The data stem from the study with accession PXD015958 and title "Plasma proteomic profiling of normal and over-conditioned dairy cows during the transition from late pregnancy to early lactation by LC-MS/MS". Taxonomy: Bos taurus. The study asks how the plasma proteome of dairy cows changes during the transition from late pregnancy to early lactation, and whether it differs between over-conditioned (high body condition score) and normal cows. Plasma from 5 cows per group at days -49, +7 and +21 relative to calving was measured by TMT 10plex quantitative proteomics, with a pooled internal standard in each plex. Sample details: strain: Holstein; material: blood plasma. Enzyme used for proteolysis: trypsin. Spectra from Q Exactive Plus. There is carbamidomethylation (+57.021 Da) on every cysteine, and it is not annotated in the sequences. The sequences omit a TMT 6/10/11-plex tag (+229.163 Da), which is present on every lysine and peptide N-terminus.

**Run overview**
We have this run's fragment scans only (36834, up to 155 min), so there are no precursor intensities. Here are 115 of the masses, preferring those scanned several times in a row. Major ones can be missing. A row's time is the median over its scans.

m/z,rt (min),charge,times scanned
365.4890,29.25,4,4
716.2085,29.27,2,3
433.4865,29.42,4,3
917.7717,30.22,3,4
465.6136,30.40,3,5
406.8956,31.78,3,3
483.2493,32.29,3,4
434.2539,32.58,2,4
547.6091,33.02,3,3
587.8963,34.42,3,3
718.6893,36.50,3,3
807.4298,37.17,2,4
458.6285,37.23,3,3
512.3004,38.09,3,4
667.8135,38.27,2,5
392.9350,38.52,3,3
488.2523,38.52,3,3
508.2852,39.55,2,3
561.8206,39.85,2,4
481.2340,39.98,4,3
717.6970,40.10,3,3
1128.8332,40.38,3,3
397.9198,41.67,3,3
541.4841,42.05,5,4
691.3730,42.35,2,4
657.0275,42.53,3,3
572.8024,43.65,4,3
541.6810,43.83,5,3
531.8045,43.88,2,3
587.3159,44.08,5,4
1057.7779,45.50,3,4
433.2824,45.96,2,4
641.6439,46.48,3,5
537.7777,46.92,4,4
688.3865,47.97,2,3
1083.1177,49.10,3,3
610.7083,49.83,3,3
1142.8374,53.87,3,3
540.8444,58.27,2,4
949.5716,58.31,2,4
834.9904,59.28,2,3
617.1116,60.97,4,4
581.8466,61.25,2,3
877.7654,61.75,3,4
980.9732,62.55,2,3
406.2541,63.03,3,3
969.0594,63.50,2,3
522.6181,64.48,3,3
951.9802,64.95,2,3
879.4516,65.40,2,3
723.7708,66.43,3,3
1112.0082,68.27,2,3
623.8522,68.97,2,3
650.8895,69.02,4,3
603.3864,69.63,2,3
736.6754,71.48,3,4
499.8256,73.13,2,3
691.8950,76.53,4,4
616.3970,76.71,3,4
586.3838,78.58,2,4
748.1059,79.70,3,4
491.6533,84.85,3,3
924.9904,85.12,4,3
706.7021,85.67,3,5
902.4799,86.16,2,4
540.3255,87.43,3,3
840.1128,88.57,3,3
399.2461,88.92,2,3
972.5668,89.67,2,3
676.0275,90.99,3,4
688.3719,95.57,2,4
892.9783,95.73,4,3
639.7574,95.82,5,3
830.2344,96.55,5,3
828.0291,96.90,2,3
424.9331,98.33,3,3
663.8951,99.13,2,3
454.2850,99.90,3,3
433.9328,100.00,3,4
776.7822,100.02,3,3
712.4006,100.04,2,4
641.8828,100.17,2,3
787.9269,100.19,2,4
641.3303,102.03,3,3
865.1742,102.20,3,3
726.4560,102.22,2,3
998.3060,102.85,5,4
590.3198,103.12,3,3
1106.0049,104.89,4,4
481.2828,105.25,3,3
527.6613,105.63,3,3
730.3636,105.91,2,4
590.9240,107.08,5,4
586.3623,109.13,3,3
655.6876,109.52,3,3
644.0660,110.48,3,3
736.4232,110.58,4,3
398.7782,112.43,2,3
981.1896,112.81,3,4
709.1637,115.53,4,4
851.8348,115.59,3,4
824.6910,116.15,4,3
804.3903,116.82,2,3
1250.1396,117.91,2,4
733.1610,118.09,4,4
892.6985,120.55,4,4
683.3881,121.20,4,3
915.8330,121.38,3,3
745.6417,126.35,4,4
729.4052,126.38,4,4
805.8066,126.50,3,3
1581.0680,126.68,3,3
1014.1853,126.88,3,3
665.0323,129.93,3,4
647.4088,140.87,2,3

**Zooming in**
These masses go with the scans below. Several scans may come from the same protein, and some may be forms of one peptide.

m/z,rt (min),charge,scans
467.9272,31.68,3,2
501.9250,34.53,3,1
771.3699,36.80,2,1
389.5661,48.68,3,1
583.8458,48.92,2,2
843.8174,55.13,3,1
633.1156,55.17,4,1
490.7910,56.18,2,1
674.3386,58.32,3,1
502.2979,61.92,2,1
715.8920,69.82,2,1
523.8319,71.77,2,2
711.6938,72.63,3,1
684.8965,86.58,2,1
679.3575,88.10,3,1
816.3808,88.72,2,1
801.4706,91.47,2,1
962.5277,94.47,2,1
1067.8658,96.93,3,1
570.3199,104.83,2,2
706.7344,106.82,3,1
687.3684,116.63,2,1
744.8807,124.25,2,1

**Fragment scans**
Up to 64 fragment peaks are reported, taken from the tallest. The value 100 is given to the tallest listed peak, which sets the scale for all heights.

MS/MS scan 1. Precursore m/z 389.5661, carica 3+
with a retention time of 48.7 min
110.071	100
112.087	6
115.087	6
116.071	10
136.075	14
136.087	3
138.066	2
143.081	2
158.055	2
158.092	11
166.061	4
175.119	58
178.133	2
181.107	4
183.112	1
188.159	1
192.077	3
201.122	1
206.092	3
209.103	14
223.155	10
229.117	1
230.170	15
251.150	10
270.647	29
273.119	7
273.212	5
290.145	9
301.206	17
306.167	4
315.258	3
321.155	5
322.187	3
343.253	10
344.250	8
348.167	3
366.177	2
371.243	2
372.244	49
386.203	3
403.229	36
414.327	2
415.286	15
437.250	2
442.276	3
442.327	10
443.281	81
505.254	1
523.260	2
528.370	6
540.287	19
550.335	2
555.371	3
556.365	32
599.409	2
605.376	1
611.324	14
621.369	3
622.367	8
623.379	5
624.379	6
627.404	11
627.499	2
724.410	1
Identified fragments:
m/z 175.12: y1
m/z 290.15: y2
m/z 403.23: y3
m/z 540.29: y4
m/z 270.65: y4^2
m/z 611.32: y5
m/z 306.17: y5^2
m/z 724.41: y6
m/z 301.21: b1
m/z 372.24: b2
m/z 443.28: b3
m/z 556.37: b4
m/z 627.40: b5
m/z 158.09: y1-NH3
m/z 273.12: y2-NH3
m/z 386.20: y3-NH3
m/z 523.26: y4-NH3
m/z 273.21: a1
m/z 344.25: a2
m/z 415.29: a3
m/z 528.37: a4
m/z 599.41: a5
m/z 115.09: int(AA-CO)
m/z 143.08: int(AA)
m/z 181.11: int(AH-CO)
m/z 201.12: int(LD-CO)
m/z 209.10: int(AH)
m/z 223.16: int(HL-CO)
m/z 229.12: int(LD)
m/z 251.15: int(HL)
m/z 322.19: int(LAH)
m/z 366.18: int(HLD)
m/z 110.07: H immonium
m/z 112.09: R-NH3 immonium
m/z 230.17: cleaved tag
Peptide: AAALAHLDR (0.99)
Source protein: Primary amine oxidase, liver isozyme (Q29437) (or a close relative)

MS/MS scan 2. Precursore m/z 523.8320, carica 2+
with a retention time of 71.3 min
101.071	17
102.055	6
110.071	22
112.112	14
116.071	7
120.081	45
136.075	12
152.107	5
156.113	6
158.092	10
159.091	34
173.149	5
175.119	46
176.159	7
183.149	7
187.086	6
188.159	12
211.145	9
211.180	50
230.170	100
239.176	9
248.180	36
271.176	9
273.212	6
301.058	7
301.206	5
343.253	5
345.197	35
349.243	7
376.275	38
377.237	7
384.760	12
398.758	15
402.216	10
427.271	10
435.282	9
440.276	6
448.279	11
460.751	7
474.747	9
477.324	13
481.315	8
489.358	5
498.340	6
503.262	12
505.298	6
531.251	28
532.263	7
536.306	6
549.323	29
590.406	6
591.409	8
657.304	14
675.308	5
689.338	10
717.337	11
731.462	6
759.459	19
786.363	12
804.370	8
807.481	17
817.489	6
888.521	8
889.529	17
Identified fragments:
m/z 175.12: y1
m/z 498.34: y4
m/z 377.24: b1
m/z 448.28: b2
m/z 549.32: b3
m/z 759.46: b5
m/z 158.09: y1-NH3
m/z 271.18: y2-NH3
m/z 481.32: y4-NH3
m/z 349.24: a1
m/z 731.46: a5
m/z 120.08: F immonium
m/z 230.17: cleaved tag
Peptide: FATPLIR (0.95)
Source protein: Primary amine oxidase, liver isozyme (Q29437)

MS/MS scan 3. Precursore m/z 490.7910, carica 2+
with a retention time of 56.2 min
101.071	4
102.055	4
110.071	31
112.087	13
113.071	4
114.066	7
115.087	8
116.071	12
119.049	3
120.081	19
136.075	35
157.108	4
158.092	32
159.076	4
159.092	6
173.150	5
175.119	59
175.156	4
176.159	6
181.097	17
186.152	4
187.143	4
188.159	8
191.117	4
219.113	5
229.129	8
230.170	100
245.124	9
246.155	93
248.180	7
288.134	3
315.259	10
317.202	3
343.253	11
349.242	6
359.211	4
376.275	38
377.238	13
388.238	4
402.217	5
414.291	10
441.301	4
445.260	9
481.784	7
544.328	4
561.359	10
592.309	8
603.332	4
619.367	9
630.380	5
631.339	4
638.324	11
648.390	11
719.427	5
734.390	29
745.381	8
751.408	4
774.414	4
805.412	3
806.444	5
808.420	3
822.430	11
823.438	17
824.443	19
Identified fragments:
m/z 175.12: y1
m/z 638.32: y6
m/z 343.25: b1
m/z 414.29: b2
m/z 561.36: b3
m/z 648.39: b4
m/z 719.43: b5
m/z 157.11: y1-H2O
m/z 158.09: y1-NH3
m/z 245.12: y2-NH3
m/z 630.38: b4-H2O
m/z 315.26: a1
m/z 481.78: precursor-H2O^2
m/z 112.09: R-NH3 immonium
m/z 120.08: F immonium
m/z 230.17: cleaved tag
Peptide: IAFSASR (0.85)
Source protein: Complement C1q subcomponent subunit B (C1QB, Q2KIV9)

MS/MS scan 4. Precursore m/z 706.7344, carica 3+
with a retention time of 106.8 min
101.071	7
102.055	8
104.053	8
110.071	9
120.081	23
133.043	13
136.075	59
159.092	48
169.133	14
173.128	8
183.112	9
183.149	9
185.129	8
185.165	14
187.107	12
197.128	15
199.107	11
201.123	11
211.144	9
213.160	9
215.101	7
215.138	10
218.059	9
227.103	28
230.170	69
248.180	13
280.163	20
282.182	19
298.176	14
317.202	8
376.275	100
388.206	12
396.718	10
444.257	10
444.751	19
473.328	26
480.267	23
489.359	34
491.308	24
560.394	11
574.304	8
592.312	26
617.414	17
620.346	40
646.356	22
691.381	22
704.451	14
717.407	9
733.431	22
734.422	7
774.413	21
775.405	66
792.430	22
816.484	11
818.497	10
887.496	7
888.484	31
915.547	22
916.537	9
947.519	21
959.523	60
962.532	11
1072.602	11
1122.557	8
Identified fragments:
m/z 376.28: y1
m/z 491.31: y2
m/z 620.35: y3
m/z 733.43: y4
m/z 947.52: y6
m/z 317.20: b1
m/z 646.36: b4
m/z 775.41: b5
m/z 888.48: b6
m/z 959.52: b7
m/z 1072.60: b8
m/z 102.06: E immonium
m/z 230.17: cleaved tag
Peptide: SLTDELALVDVLEDK (0.99)
Source protein: L-lactate dehydrogenase B chain (LDHB, Q5E9B1)
Probably co-isolated: SSSTVTLGCLVSSYMPEPVTVTWNSGALK (5+, m/z 706.77): y2 489.36, y3 560.39, b4 592.31, y4 617.41, b5 691.38, y5 704.45, b6 792.43, y6 818.50, b8 962.53

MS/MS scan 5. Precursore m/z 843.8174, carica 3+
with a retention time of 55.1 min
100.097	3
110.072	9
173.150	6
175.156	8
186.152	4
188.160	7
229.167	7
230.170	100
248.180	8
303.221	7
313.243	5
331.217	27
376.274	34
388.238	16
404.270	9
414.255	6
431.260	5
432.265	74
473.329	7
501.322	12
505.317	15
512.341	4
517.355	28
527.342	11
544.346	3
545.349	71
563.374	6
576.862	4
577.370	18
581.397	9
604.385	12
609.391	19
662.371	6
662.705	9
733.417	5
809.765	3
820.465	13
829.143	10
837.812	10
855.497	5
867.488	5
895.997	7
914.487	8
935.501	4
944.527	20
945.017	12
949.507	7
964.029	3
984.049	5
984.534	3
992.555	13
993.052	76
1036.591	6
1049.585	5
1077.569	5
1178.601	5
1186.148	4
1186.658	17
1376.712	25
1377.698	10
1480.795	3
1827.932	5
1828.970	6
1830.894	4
Identified fragments:
m/z 376.27: y1
m/z 505.32: y2
m/z 604.39: y3
m/z 733.42: y4
m/z 820.47: y5
m/z 949.51: y6
m/z 1077.57: y7
m/z 1178.60: y8
m/z 1376.71: y10
m/z 867.49: y11^2
m/z 896.00: y12^2
m/z 944.53: y13^2
m/z 993.05: y14^2
m/z 662.37: y14^3
m/z 1049.59: y15^2
m/z 331.22: b1
m/z 432.27: b2
m/z 545.35: b3
m/z 577.37: b7^2
m/z 855.50: b12^2
m/z 984.05: y14-H2O^2
m/z 984.53: y14-NH3^2
m/z 414.26: b2-H2O
m/z 527.34: b3-H2O
m/z 303.22: a1
m/z 404.27: a2
m/z 517.36: a3
m/z 837.81: precursor-H2O^3
m/z 512.34: int(PGK)
m/z 609.39: int(PPGK)
m/z 230.17: cleaved tag
m/z 662.71: y14^3 M+1
Peptide: TTIPPGKPTTQESEVEK (0.99)
Source protein: Ig-like domain-containing protein (A0A3Q1LPG0)

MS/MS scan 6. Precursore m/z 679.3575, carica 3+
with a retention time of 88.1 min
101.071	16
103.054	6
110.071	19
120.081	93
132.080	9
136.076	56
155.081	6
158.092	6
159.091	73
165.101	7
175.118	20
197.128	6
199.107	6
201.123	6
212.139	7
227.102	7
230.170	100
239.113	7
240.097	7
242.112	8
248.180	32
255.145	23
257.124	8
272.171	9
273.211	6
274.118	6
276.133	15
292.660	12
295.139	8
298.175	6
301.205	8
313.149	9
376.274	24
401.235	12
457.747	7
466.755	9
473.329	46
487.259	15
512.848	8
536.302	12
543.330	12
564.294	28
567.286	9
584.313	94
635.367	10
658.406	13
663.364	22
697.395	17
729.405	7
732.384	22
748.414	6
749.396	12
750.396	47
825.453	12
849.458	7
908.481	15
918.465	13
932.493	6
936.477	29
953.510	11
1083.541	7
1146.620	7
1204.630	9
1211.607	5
Identified fragments:
m/z 175.12: y1
m/z 272.17: y2
m/z 487.26: y5
m/z 584.31: y6
m/z 292.66: y6^2
m/z 697.40: y7
m/z 825.45: y8
m/z 953.51: y9
m/z 401.24: b2
m/z 564.29: b3
m/z 663.36: b4
m/z 750.40: b5
m/z 936.48: b6
m/z 1083.54: b7
m/z 1211.61: b8
m/z 158.09: y1-NH3
m/z 255.15: y2-NH3
m/z 567.29: y6-NH3
m/z 732.38: b5-H2O
m/z 918.47: b6-H2O
m/z 536.30: a3
m/z 635.37: a4
m/z 908.48: a6
m/z 155.08: int(PG)
m/z 242.11: int(PGS)
m/z 257.12: int(QQ)
m/z 274.12: int(SW)
m/z 276.13: int(FQ)
m/z 313.15: int(PGSA)
m/z 101.07: Q immonium
m/z 120.08: F immonium
m/z 136.08: Y immonium
m/z 159.09: W immonium
m/z 230.17: cleaved tag
Peptide: GNYVSWFQQIPGSAPR (0.99)
Source protein: Ig lamda chain variable region (A0A6B9SBQ0)

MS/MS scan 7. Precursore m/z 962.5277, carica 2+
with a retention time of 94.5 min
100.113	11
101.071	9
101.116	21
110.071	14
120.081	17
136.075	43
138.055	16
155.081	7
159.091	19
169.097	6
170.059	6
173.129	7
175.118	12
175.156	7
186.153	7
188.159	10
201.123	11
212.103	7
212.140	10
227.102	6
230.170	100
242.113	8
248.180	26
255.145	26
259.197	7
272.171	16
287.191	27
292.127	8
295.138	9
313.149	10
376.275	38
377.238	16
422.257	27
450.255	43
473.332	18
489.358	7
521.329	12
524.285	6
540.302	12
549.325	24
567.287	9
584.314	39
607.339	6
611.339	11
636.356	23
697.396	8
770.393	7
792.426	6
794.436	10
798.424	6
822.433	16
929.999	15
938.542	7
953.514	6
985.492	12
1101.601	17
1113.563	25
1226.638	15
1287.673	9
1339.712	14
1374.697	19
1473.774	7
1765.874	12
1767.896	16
Identified fragments: none made
Peptide: not identified

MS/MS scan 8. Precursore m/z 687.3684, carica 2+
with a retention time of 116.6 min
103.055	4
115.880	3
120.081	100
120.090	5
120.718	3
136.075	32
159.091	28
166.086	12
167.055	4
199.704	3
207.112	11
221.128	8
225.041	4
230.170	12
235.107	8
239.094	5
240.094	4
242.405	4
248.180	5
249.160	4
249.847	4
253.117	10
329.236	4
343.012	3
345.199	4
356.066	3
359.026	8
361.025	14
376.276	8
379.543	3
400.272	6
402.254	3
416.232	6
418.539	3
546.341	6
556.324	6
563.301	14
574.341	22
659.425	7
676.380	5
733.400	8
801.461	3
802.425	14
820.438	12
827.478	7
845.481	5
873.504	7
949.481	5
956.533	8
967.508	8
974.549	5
Identified fragments:
m/z 166.09: y1
m/z 253.12: y2
m/z 329.24: b1
m/z 400.27: b2
m/z 574.34: b4
m/z 873.50: b6
m/z 974.55: b7
m/z 235.11: y2-H2O
m/z 556.32: b4-H2O
m/z 956.53: b7-H2O
m/z 546.34: a4
m/z 120.08: F immonium
m/z 159.09: W immonium
m/z 230.17: cleaved tag
Peptide: VASSLWTFSF (0.99)
Source protein: Primary amine oxidase, liver isozyme (Q29437)

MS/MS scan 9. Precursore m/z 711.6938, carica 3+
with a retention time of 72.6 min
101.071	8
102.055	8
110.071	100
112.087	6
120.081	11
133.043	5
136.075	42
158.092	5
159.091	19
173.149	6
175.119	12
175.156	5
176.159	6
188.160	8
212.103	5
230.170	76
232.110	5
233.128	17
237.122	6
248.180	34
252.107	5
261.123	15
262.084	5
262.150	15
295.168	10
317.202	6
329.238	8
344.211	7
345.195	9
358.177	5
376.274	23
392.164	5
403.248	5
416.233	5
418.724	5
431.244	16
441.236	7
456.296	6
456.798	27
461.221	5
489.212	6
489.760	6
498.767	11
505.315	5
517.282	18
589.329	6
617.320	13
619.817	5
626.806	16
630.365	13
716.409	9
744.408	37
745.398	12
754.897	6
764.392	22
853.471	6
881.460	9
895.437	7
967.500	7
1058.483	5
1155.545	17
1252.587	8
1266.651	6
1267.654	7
Identified fragments:
m/z 175.12: y1
m/z 262.15: y2
m/z 764.39: y6
m/z 895.44: y7
m/z 1058.48: y8
m/z 1155.55: y9
m/z 1252.59: y10
m/z 626.81: y10^2
m/z 345.20: b1
m/z 416.23: b2
m/z 517.28: b3
m/z 630.37: b4
m/z 744.41: b5
m/z 881.46: b6
m/z 441.24: b6^2
m/z 489.76: b7^2
m/z 619.82: b9^2
m/z 158.09: y1-NH3
m/z 317.20: a1
m/z 716.41: a5
m/z 853.47: a6
m/z 233.13: int(PY-CO)
m/z 252.11: int(NH)
m/z 261.12: int(PY)
m/z 358.18: int(PPY)
m/z 392.16: int(PYM)
m/z 489.21: int(PPYM)
m/z 102.06: E immonium
m/z 110.07: H immonium
m/z 112.09: R-NH3 immonium
m/z 136.08: Y immonium
m/z 230.17: cleaved tag
Peptide: DATLNHPPYMPYLESR (0.99)
Source protein: Maltase-glucoamylase (MGAM, A0ABI0NWJ5)

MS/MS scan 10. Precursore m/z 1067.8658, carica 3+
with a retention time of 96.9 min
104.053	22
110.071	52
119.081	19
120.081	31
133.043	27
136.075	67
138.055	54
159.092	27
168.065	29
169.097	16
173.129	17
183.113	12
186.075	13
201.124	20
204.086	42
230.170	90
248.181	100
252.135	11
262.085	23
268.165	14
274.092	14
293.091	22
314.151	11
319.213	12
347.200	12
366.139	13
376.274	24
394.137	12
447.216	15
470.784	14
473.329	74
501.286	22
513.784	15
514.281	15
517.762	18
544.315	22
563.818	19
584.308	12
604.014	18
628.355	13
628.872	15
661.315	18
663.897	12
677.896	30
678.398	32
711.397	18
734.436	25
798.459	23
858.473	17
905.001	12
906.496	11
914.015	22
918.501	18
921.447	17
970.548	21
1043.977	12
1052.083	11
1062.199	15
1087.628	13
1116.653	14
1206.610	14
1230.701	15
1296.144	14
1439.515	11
Identified fragments:
m/z 376.27: y1
m/z 473.33: y2
m/z 918.50: y6
m/z 1116.65: y8
m/z 501.29: b3
m/z 661.32: b4
m/z 921.45: b6
m/z 1206.61: b9
m/z 1062.20: precursor-NH3^3
m/z 104.05: M immonium
m/z 110.07: H immonium
m/z 120.08: F immonium
m/z 133.04: C(cam) immonium
m/z 136.08: Y immonium
m/z 159.09: W immonium
m/z 230.17: cleaved tag
Peptide: GVDCPYLATYMDWHFVVESQTPK (0.90)
Source protein: Primary amine oxidase, liver isozyme (Q29437)

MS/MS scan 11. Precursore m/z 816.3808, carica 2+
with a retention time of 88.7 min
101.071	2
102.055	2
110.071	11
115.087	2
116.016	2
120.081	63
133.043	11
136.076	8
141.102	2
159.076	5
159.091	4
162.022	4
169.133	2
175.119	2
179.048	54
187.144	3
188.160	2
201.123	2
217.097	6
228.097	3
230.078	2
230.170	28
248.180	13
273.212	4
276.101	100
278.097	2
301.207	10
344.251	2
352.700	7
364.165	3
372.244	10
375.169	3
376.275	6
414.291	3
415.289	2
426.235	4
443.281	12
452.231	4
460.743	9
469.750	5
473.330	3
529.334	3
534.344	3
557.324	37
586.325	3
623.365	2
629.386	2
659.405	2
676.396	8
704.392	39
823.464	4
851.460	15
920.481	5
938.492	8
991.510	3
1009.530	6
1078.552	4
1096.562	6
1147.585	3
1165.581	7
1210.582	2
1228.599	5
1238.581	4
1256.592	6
Identified fragments: none made
Peptide: unknown

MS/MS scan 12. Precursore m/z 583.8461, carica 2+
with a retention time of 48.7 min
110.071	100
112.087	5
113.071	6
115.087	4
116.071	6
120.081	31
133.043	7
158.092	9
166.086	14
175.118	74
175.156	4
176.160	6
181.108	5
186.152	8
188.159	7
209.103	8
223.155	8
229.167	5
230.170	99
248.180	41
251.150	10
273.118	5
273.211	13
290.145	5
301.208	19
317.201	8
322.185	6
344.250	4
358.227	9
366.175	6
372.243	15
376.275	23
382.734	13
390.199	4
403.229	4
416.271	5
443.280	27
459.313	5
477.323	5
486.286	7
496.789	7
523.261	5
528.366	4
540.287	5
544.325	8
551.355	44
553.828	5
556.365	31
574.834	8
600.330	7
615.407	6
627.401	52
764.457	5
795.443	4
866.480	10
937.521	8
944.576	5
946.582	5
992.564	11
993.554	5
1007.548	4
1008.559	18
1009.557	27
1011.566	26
The same neutral mass as scan 1, in a different charge state and at about the same time. Shared peaks include scan 1's b2, b3, b4, b5, y1, y2, y3 and y4.
Identified fragments:
m/z 175.12: y1
m/z 290.15: y2
m/z 403.23: y3
m/z 540.29: y4
m/z 795.44: y7
m/z 866.48: y8
m/z 301.21: b1
m/z 372.24: b2
m/z 443.28: b3
m/z 556.37: b4
m/z 627.40: b5
m/z 764.46: b6
m/z 382.73: b6^2
m/z 992.56: b8
m/z 496.79: b8^2
m/z 158.09: y1-NH3
m/z 273.12: y2-NH3
m/z 523.26: y4-NH3
m/z 273.21: a1
m/z 344.25: a2
m/z 528.37: a4
m/z 574.83: precursor-H2O^2
m/z 181.11: int(AH-CO)
m/z 209.10: int(AH)
m/z 223.16: int(HL-CO)
m/z 251.15: int(HL)
m/z 322.19: int(LAH)
m/z 366.18: int(HLD)
m/z 110.07: H immonium
m/z 112.09: R-NH3 immonium
m/z 230.17: cleaved tag
Peptide: AAALAHLDR (0.99)
Source protein: Primary amine oxidase, liver isozyme (Q29437) (or a close relative)

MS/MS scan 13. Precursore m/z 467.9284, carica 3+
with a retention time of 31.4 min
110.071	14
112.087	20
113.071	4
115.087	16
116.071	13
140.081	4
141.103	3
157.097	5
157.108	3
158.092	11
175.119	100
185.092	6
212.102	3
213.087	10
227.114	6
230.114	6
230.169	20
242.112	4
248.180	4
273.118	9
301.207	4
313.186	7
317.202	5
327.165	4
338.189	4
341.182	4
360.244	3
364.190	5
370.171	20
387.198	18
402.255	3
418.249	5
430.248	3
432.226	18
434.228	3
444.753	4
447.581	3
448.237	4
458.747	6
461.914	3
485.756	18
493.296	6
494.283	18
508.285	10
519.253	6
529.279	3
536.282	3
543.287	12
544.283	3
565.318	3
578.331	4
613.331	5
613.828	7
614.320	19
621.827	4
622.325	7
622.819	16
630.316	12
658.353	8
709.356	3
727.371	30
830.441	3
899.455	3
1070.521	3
Identified fragments: none made
Peptide: unidentified

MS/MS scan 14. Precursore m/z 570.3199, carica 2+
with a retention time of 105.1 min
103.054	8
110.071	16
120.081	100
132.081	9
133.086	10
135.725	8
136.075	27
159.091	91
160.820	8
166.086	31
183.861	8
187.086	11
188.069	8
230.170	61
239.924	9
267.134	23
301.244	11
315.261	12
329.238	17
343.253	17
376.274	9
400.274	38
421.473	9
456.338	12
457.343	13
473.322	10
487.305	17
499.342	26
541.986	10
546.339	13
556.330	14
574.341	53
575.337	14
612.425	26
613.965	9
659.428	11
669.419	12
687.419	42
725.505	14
Relative to scan 8, this peptide measures about 234.10 Da lighter. The peaks in common include scan 8's b1, b2, b4 and y1.
Identified fragments:
m/z 166.09: y1
m/z 267.13: y2
m/z 329.24: b1
m/z 400.27: b2
m/z 487.31: b3
m/z 574.34: b4
m/z 687.42: b5
m/z 556.33: b4-H2O
m/z 669.42: b5-H2O
m/z 301.24: a1
m/z 546.34: a4
m/z 659.43: a5
m/z 120.08: F immonium
m/z 159.09: W immonium
m/z 230.17: cleaved tag
Peptide: VASSLWTF (0.99)
Source protein: Primary amine oxidase, liver isozyme (Q29437)

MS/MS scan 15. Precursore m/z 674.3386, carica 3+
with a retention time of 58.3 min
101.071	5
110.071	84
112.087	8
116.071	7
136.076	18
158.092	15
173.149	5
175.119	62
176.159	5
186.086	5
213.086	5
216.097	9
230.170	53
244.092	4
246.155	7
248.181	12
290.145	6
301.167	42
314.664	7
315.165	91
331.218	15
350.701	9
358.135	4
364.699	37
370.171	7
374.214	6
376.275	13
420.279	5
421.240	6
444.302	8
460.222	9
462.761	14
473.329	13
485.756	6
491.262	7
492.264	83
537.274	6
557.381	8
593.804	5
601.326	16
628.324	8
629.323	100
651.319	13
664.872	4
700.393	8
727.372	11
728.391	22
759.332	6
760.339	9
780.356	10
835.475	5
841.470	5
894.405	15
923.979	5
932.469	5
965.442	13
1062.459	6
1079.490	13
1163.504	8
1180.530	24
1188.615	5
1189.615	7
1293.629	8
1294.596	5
Identified fragments:
m/z 175.12: y1
m/z 246.16: y2
m/z 374.21: y3
m/z 537.27: y4
m/z 651.32: y5
m/z 780.36: y6
m/z 894.41: y7
m/z 965.44: y8
m/z 1079.49: y9
m/z 1180.53: y10
m/z 492.26: b2
m/z 629.32: b3
m/z 315.17: b3^2
m/z 728.39: b4
m/z 364.70: b4^2
m/z 841.47: b5
m/z 421.24: b5^2
m/z 158.09: y1-NH3
m/z 1062.46: y9-NH3
m/z 1163.50: y10-NH3
m/z 462.76: b6-H2O^2
m/z 601.33: a3
m/z 700.39: a4
m/z 186.09: int(NA)
m/z 216.10: int(TN)
m/z 244.09: int(NE)
m/z 358.14: int(NEN)
m/z 101.07: Q immonium
m/z 110.07: H immonium
m/z 112.09: R-NH3 immonium
m/z 136.08: Y immonium
m/z 230.17: cleaved tag
Peptide: FDHVITNANENYQAR (0.99)
Source protein: Complement C1q subcomponent subunit B (C1QB, Q2KIV9)

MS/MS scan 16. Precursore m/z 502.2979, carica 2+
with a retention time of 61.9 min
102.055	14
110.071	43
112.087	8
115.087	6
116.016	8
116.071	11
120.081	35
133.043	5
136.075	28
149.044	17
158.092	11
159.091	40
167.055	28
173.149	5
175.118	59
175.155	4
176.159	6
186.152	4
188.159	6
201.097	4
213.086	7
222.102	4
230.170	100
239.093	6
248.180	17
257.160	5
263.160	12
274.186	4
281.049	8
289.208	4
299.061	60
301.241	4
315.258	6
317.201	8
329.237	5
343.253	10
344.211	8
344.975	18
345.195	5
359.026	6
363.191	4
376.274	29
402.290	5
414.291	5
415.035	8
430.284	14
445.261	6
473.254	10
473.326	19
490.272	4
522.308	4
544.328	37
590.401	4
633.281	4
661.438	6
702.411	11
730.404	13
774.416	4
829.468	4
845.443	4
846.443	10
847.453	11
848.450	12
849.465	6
Identified fragments:
m/z 175.12: y1
m/z 274.19: y2
m/z 430.28: y3
m/z 544.33: y5
m/z 730.40: b5
m/z 829.47: b6
m/z 158.09: y1-NH3
m/z 257.16: y2-NH3
m/z 702.41: a5
m/z 102.06: E immonium
m/z 112.09: R-NH3 immonium
m/z 230.17: cleaved tag
Peptide: ETGGRVR (0.70)
Source protein: Maltase-glucoamylase (MGAM, A0ABI0NWJ5), if the peptide is right

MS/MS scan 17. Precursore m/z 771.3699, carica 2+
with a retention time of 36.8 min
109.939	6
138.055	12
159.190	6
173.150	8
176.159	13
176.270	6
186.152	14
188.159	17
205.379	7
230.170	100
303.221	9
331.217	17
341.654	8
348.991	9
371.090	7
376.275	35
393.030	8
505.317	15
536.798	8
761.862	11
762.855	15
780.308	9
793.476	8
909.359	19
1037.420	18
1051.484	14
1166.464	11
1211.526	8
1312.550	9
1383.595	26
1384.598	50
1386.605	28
Identified fragments:
m/z 376.28: y1
m/z 505.32: y2
m/z 1051.48: y6
m/z 1211.53: y7
m/z 331.22: b1
m/z 909.36: b5
m/z 1037.42: b6
m/z 1166.46: b7
m/z 303.22: a1
m/z 762.86: precursor-NH3^2
m/z 230.17: cleaved tag
Peptide: TCCEEQEK (0.99)
Source protein: Afamin (AFM, G3MYZ3)

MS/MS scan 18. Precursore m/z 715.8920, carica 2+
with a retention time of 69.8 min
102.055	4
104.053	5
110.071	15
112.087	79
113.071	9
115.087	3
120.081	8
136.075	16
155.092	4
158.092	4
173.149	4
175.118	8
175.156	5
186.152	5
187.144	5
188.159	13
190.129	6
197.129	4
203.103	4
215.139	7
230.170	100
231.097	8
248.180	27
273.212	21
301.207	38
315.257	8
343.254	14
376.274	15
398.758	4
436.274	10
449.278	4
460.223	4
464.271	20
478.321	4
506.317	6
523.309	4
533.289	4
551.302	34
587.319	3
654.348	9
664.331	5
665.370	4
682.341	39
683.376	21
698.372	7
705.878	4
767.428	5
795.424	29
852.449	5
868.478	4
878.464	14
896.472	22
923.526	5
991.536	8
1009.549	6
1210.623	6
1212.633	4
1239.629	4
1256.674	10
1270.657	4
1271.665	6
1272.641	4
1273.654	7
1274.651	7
Identified fragments: none made
Peptide: unidentified

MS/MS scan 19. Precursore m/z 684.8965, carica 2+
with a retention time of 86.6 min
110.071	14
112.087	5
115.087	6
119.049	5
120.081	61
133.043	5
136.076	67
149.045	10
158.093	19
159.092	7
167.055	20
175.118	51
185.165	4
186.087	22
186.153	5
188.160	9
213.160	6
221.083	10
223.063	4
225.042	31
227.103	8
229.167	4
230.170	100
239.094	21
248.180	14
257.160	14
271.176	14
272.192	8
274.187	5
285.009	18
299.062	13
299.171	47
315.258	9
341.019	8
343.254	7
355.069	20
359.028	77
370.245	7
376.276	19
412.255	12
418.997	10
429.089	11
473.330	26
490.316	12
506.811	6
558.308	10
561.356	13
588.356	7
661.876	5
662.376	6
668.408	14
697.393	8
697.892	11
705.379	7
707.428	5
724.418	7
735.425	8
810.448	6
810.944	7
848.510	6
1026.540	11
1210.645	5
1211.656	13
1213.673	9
Identified fragments:
m/z 175.12: y1
m/z 1026.54: y10
m/z 343.25: b1
m/z 588.36: b4
m/z 735.43: b5
m/z 848.51: b6
m/z 158.09: y1-NH3
m/z 315.26: a1
m/z 707.43: a5
m/z 112.09: R-NH3 immonium
m/z 120.08: F immonium
m/z 230.17: cleaved tag
Peptide: ISSAFLFGAAR (0.70)
Source protein: Primary amine oxidase, liver isozyme (Q29437), if the peptide is right

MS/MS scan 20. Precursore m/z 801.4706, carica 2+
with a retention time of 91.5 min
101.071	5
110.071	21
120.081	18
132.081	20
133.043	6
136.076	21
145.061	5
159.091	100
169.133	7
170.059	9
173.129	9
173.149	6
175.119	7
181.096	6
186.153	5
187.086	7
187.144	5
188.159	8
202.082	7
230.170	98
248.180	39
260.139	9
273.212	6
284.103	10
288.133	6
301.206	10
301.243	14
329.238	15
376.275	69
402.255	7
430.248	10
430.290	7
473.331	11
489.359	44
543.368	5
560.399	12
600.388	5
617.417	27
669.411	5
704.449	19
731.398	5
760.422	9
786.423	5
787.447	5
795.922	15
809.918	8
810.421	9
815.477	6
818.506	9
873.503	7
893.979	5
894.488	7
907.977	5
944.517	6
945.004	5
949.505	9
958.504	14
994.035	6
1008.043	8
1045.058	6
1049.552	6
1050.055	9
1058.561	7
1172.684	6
Identified fragments:
m/z 376.28: y1
m/z 489.36: y2
m/z 815.48: y4
m/z 1172.68: y7
m/z 301.21: b1
m/z 430.25: b2
m/z 787.45: b5
m/z 273.21: a1
m/z 402.26: a2
m/z 120.08: F immonium
m/z 136.08: Y immonium
m/z 230.17: cleaved tag
Peptide: AEPFIYYLK (0.60)
Source protein: Afamin (AFM, G3MYZ3), if the peptide is right

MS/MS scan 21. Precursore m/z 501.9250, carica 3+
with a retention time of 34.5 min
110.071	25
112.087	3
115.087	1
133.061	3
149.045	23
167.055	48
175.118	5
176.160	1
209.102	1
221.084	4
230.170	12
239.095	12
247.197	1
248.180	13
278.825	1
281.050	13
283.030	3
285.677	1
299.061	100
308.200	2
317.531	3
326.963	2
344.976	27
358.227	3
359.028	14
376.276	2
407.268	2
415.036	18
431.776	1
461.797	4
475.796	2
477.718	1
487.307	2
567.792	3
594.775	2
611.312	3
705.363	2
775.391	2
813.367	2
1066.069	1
Identified fragments: none made
Peptide: none found

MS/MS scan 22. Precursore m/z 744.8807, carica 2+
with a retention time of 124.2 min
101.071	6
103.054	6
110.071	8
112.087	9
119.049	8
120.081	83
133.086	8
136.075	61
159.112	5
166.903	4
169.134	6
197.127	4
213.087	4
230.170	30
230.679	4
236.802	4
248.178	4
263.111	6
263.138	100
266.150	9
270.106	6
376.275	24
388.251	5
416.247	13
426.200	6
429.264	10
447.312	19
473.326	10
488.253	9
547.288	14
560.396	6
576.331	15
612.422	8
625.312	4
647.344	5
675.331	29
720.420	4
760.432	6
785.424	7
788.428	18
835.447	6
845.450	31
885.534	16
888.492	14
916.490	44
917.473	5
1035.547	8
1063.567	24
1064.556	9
Identified fragments:
m/z 263.14: y2
m/z 426.20: y3
m/z 416.25: b1
m/z 547.29: b2
m/z 788.43: b4
m/z 845.45: b5
m/z 916.49: b6
m/z 1063.57: b7
m/z 388.25: a1
m/z 647.34: a3
m/z 760.43: a4
m/z 888.49: a6
m/z 101.07: Q immonium
m/z 120.08: F immonium
m/z 136.08: Y immonium
m/z 230.17: cleaved tag
Peptide: WMQLGAFYPF (0.99)
Source protein: Maltase-glucoamylase (MGAM, A0ABI0NWJ5)

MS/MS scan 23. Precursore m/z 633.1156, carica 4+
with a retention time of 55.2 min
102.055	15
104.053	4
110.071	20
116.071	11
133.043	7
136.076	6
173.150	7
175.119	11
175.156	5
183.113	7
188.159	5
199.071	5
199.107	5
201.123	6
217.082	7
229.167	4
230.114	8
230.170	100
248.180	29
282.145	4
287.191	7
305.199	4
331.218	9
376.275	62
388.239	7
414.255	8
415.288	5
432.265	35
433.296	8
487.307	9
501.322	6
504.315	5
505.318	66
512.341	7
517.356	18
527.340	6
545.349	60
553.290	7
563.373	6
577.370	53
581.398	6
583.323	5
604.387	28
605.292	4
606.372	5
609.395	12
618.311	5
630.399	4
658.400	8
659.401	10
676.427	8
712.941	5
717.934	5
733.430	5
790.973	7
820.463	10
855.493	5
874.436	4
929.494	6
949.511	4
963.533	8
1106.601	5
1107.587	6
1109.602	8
The same neutral mass as scan 5, at another charge and at about the same time. Shared peaks include scan 5's b7^2, b12^2, y1, y2, y3, y4, y5 and y6.
Identified fragments:
m/z 376.28: y1
m/z 505.32: y2
m/z 604.39: y3
m/z 733.43: y4
m/z 820.46: y5
m/z 949.51: y6
m/z 331.22: b1
m/z 432.27: b2
m/z 545.35: b3
m/z 577.37: b7^2
m/z 676.43: b9^2
m/z 790.97: b11^2
m/z 855.49: b12^2
m/z 963.53: b14^2
m/z 487.31: y2-H2O
m/z 414.26: b2-H2O
m/z 527.34: b3-H2O
m/z 717.93: b10-H2O^2
m/z 517.36: a3
m/z 199.07: int(ES-H2O)
m/z 199.11: int(PT)
m/z 217.08: int(ES)
m/z 230.11: int(TQ)
m/z 415.29: int(GK)
m/z 512.34: int(PGK)
m/z 609.40: int(PPGK)
m/z 102.06: E immonium
m/z 230.17: cleaved tag
Peptide: TTIPPGKPTTQESEVEK (0.99)
Source protein: Ig-like domain-containing protein (A0A3Q1LPG0)

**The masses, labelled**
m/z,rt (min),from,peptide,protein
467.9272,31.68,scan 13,unknown,-
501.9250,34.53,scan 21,unknown,-
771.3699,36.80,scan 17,TCCEEQEK,AFM
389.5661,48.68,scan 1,AAALAHLDR,"Primary amine oxidase, liver isozyme (Q29437) (or a close relative)"
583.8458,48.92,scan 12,AAALAHLDR,"Primary amine oxidase, liver isozyme (Q29437) (or a close relative)"
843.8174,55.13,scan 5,TTIPPGKPTTQESEVEK,Ig-like domain-containing protein (A0A3Q1LPG0)
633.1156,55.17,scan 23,TTIPPGKPTTQESEVEK,Ig-like domain-containing protein (A0A3Q1LPG0)
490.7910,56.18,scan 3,IAFSASR,C1QB
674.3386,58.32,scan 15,FDHVITNANENYQAR,C1QB
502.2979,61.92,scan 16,ETGGRVR (uncertain),"MGAM, if the peptide is right"
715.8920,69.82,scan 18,unknown,-
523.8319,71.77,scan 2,FATPLIR,"Primary amine oxidase, liver isozyme (Q29437)"
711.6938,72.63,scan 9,DATLNHPPYMPYLESR,MGAM
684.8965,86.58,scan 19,ISSAFLFGAAR (uncertain),"Primary amine oxidase, liver isozyme (Q29437), if the peptide is right"
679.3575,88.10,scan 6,GNYVSWFQQIPGSAPR,Ig lamda chain variable region (A0A6B9SBQ0)
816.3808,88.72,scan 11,unknown,-
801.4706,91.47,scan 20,AEPFIYYLK (uncertain),"AFM, if the peptide is right"
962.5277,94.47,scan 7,unknown,-
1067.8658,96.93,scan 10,GVDCPYLATYMDWHFVVESQTPK,"Primary amine oxidase, liver isozyme (Q29437)"
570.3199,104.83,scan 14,VASSLWTF,"Primary amine oxidase, liver isozyme (Q29437)"
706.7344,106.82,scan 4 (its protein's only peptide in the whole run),SLTDELALVDVLEDK,LDHB (rests on one peptide)
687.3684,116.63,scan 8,VASSLWTFSF,"Primary amine oxidase, liver isozyme (Q29437)"
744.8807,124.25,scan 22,WMQLGAFYPF,MGAM

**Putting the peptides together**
- Scans 1, 2, 8, 10, 12 and 14: 5 peptides of Primary amine oxidase, liver isozyme (Q29437). These scans cover residues 106-114, 329-338 and 393-422 of its 762 residues. 1 of the peptides could also come from a close relative. Scan 19 may belong here too.
- Scans 3 and 15: 2 peptides of Complement C1q subcomponent subunit B (C1QB, Q2KIV9). These scans cover residues 116-122 and 136-150 of its 247 residues.
- Scans 9 and 22: 2 peptides of Maltase-glucoamylase (MGAM, A0ABI0NWJ5). These scans cover residues 645-654 and 1410-1425 of its 1850 residues. Scan 16 may belong here too.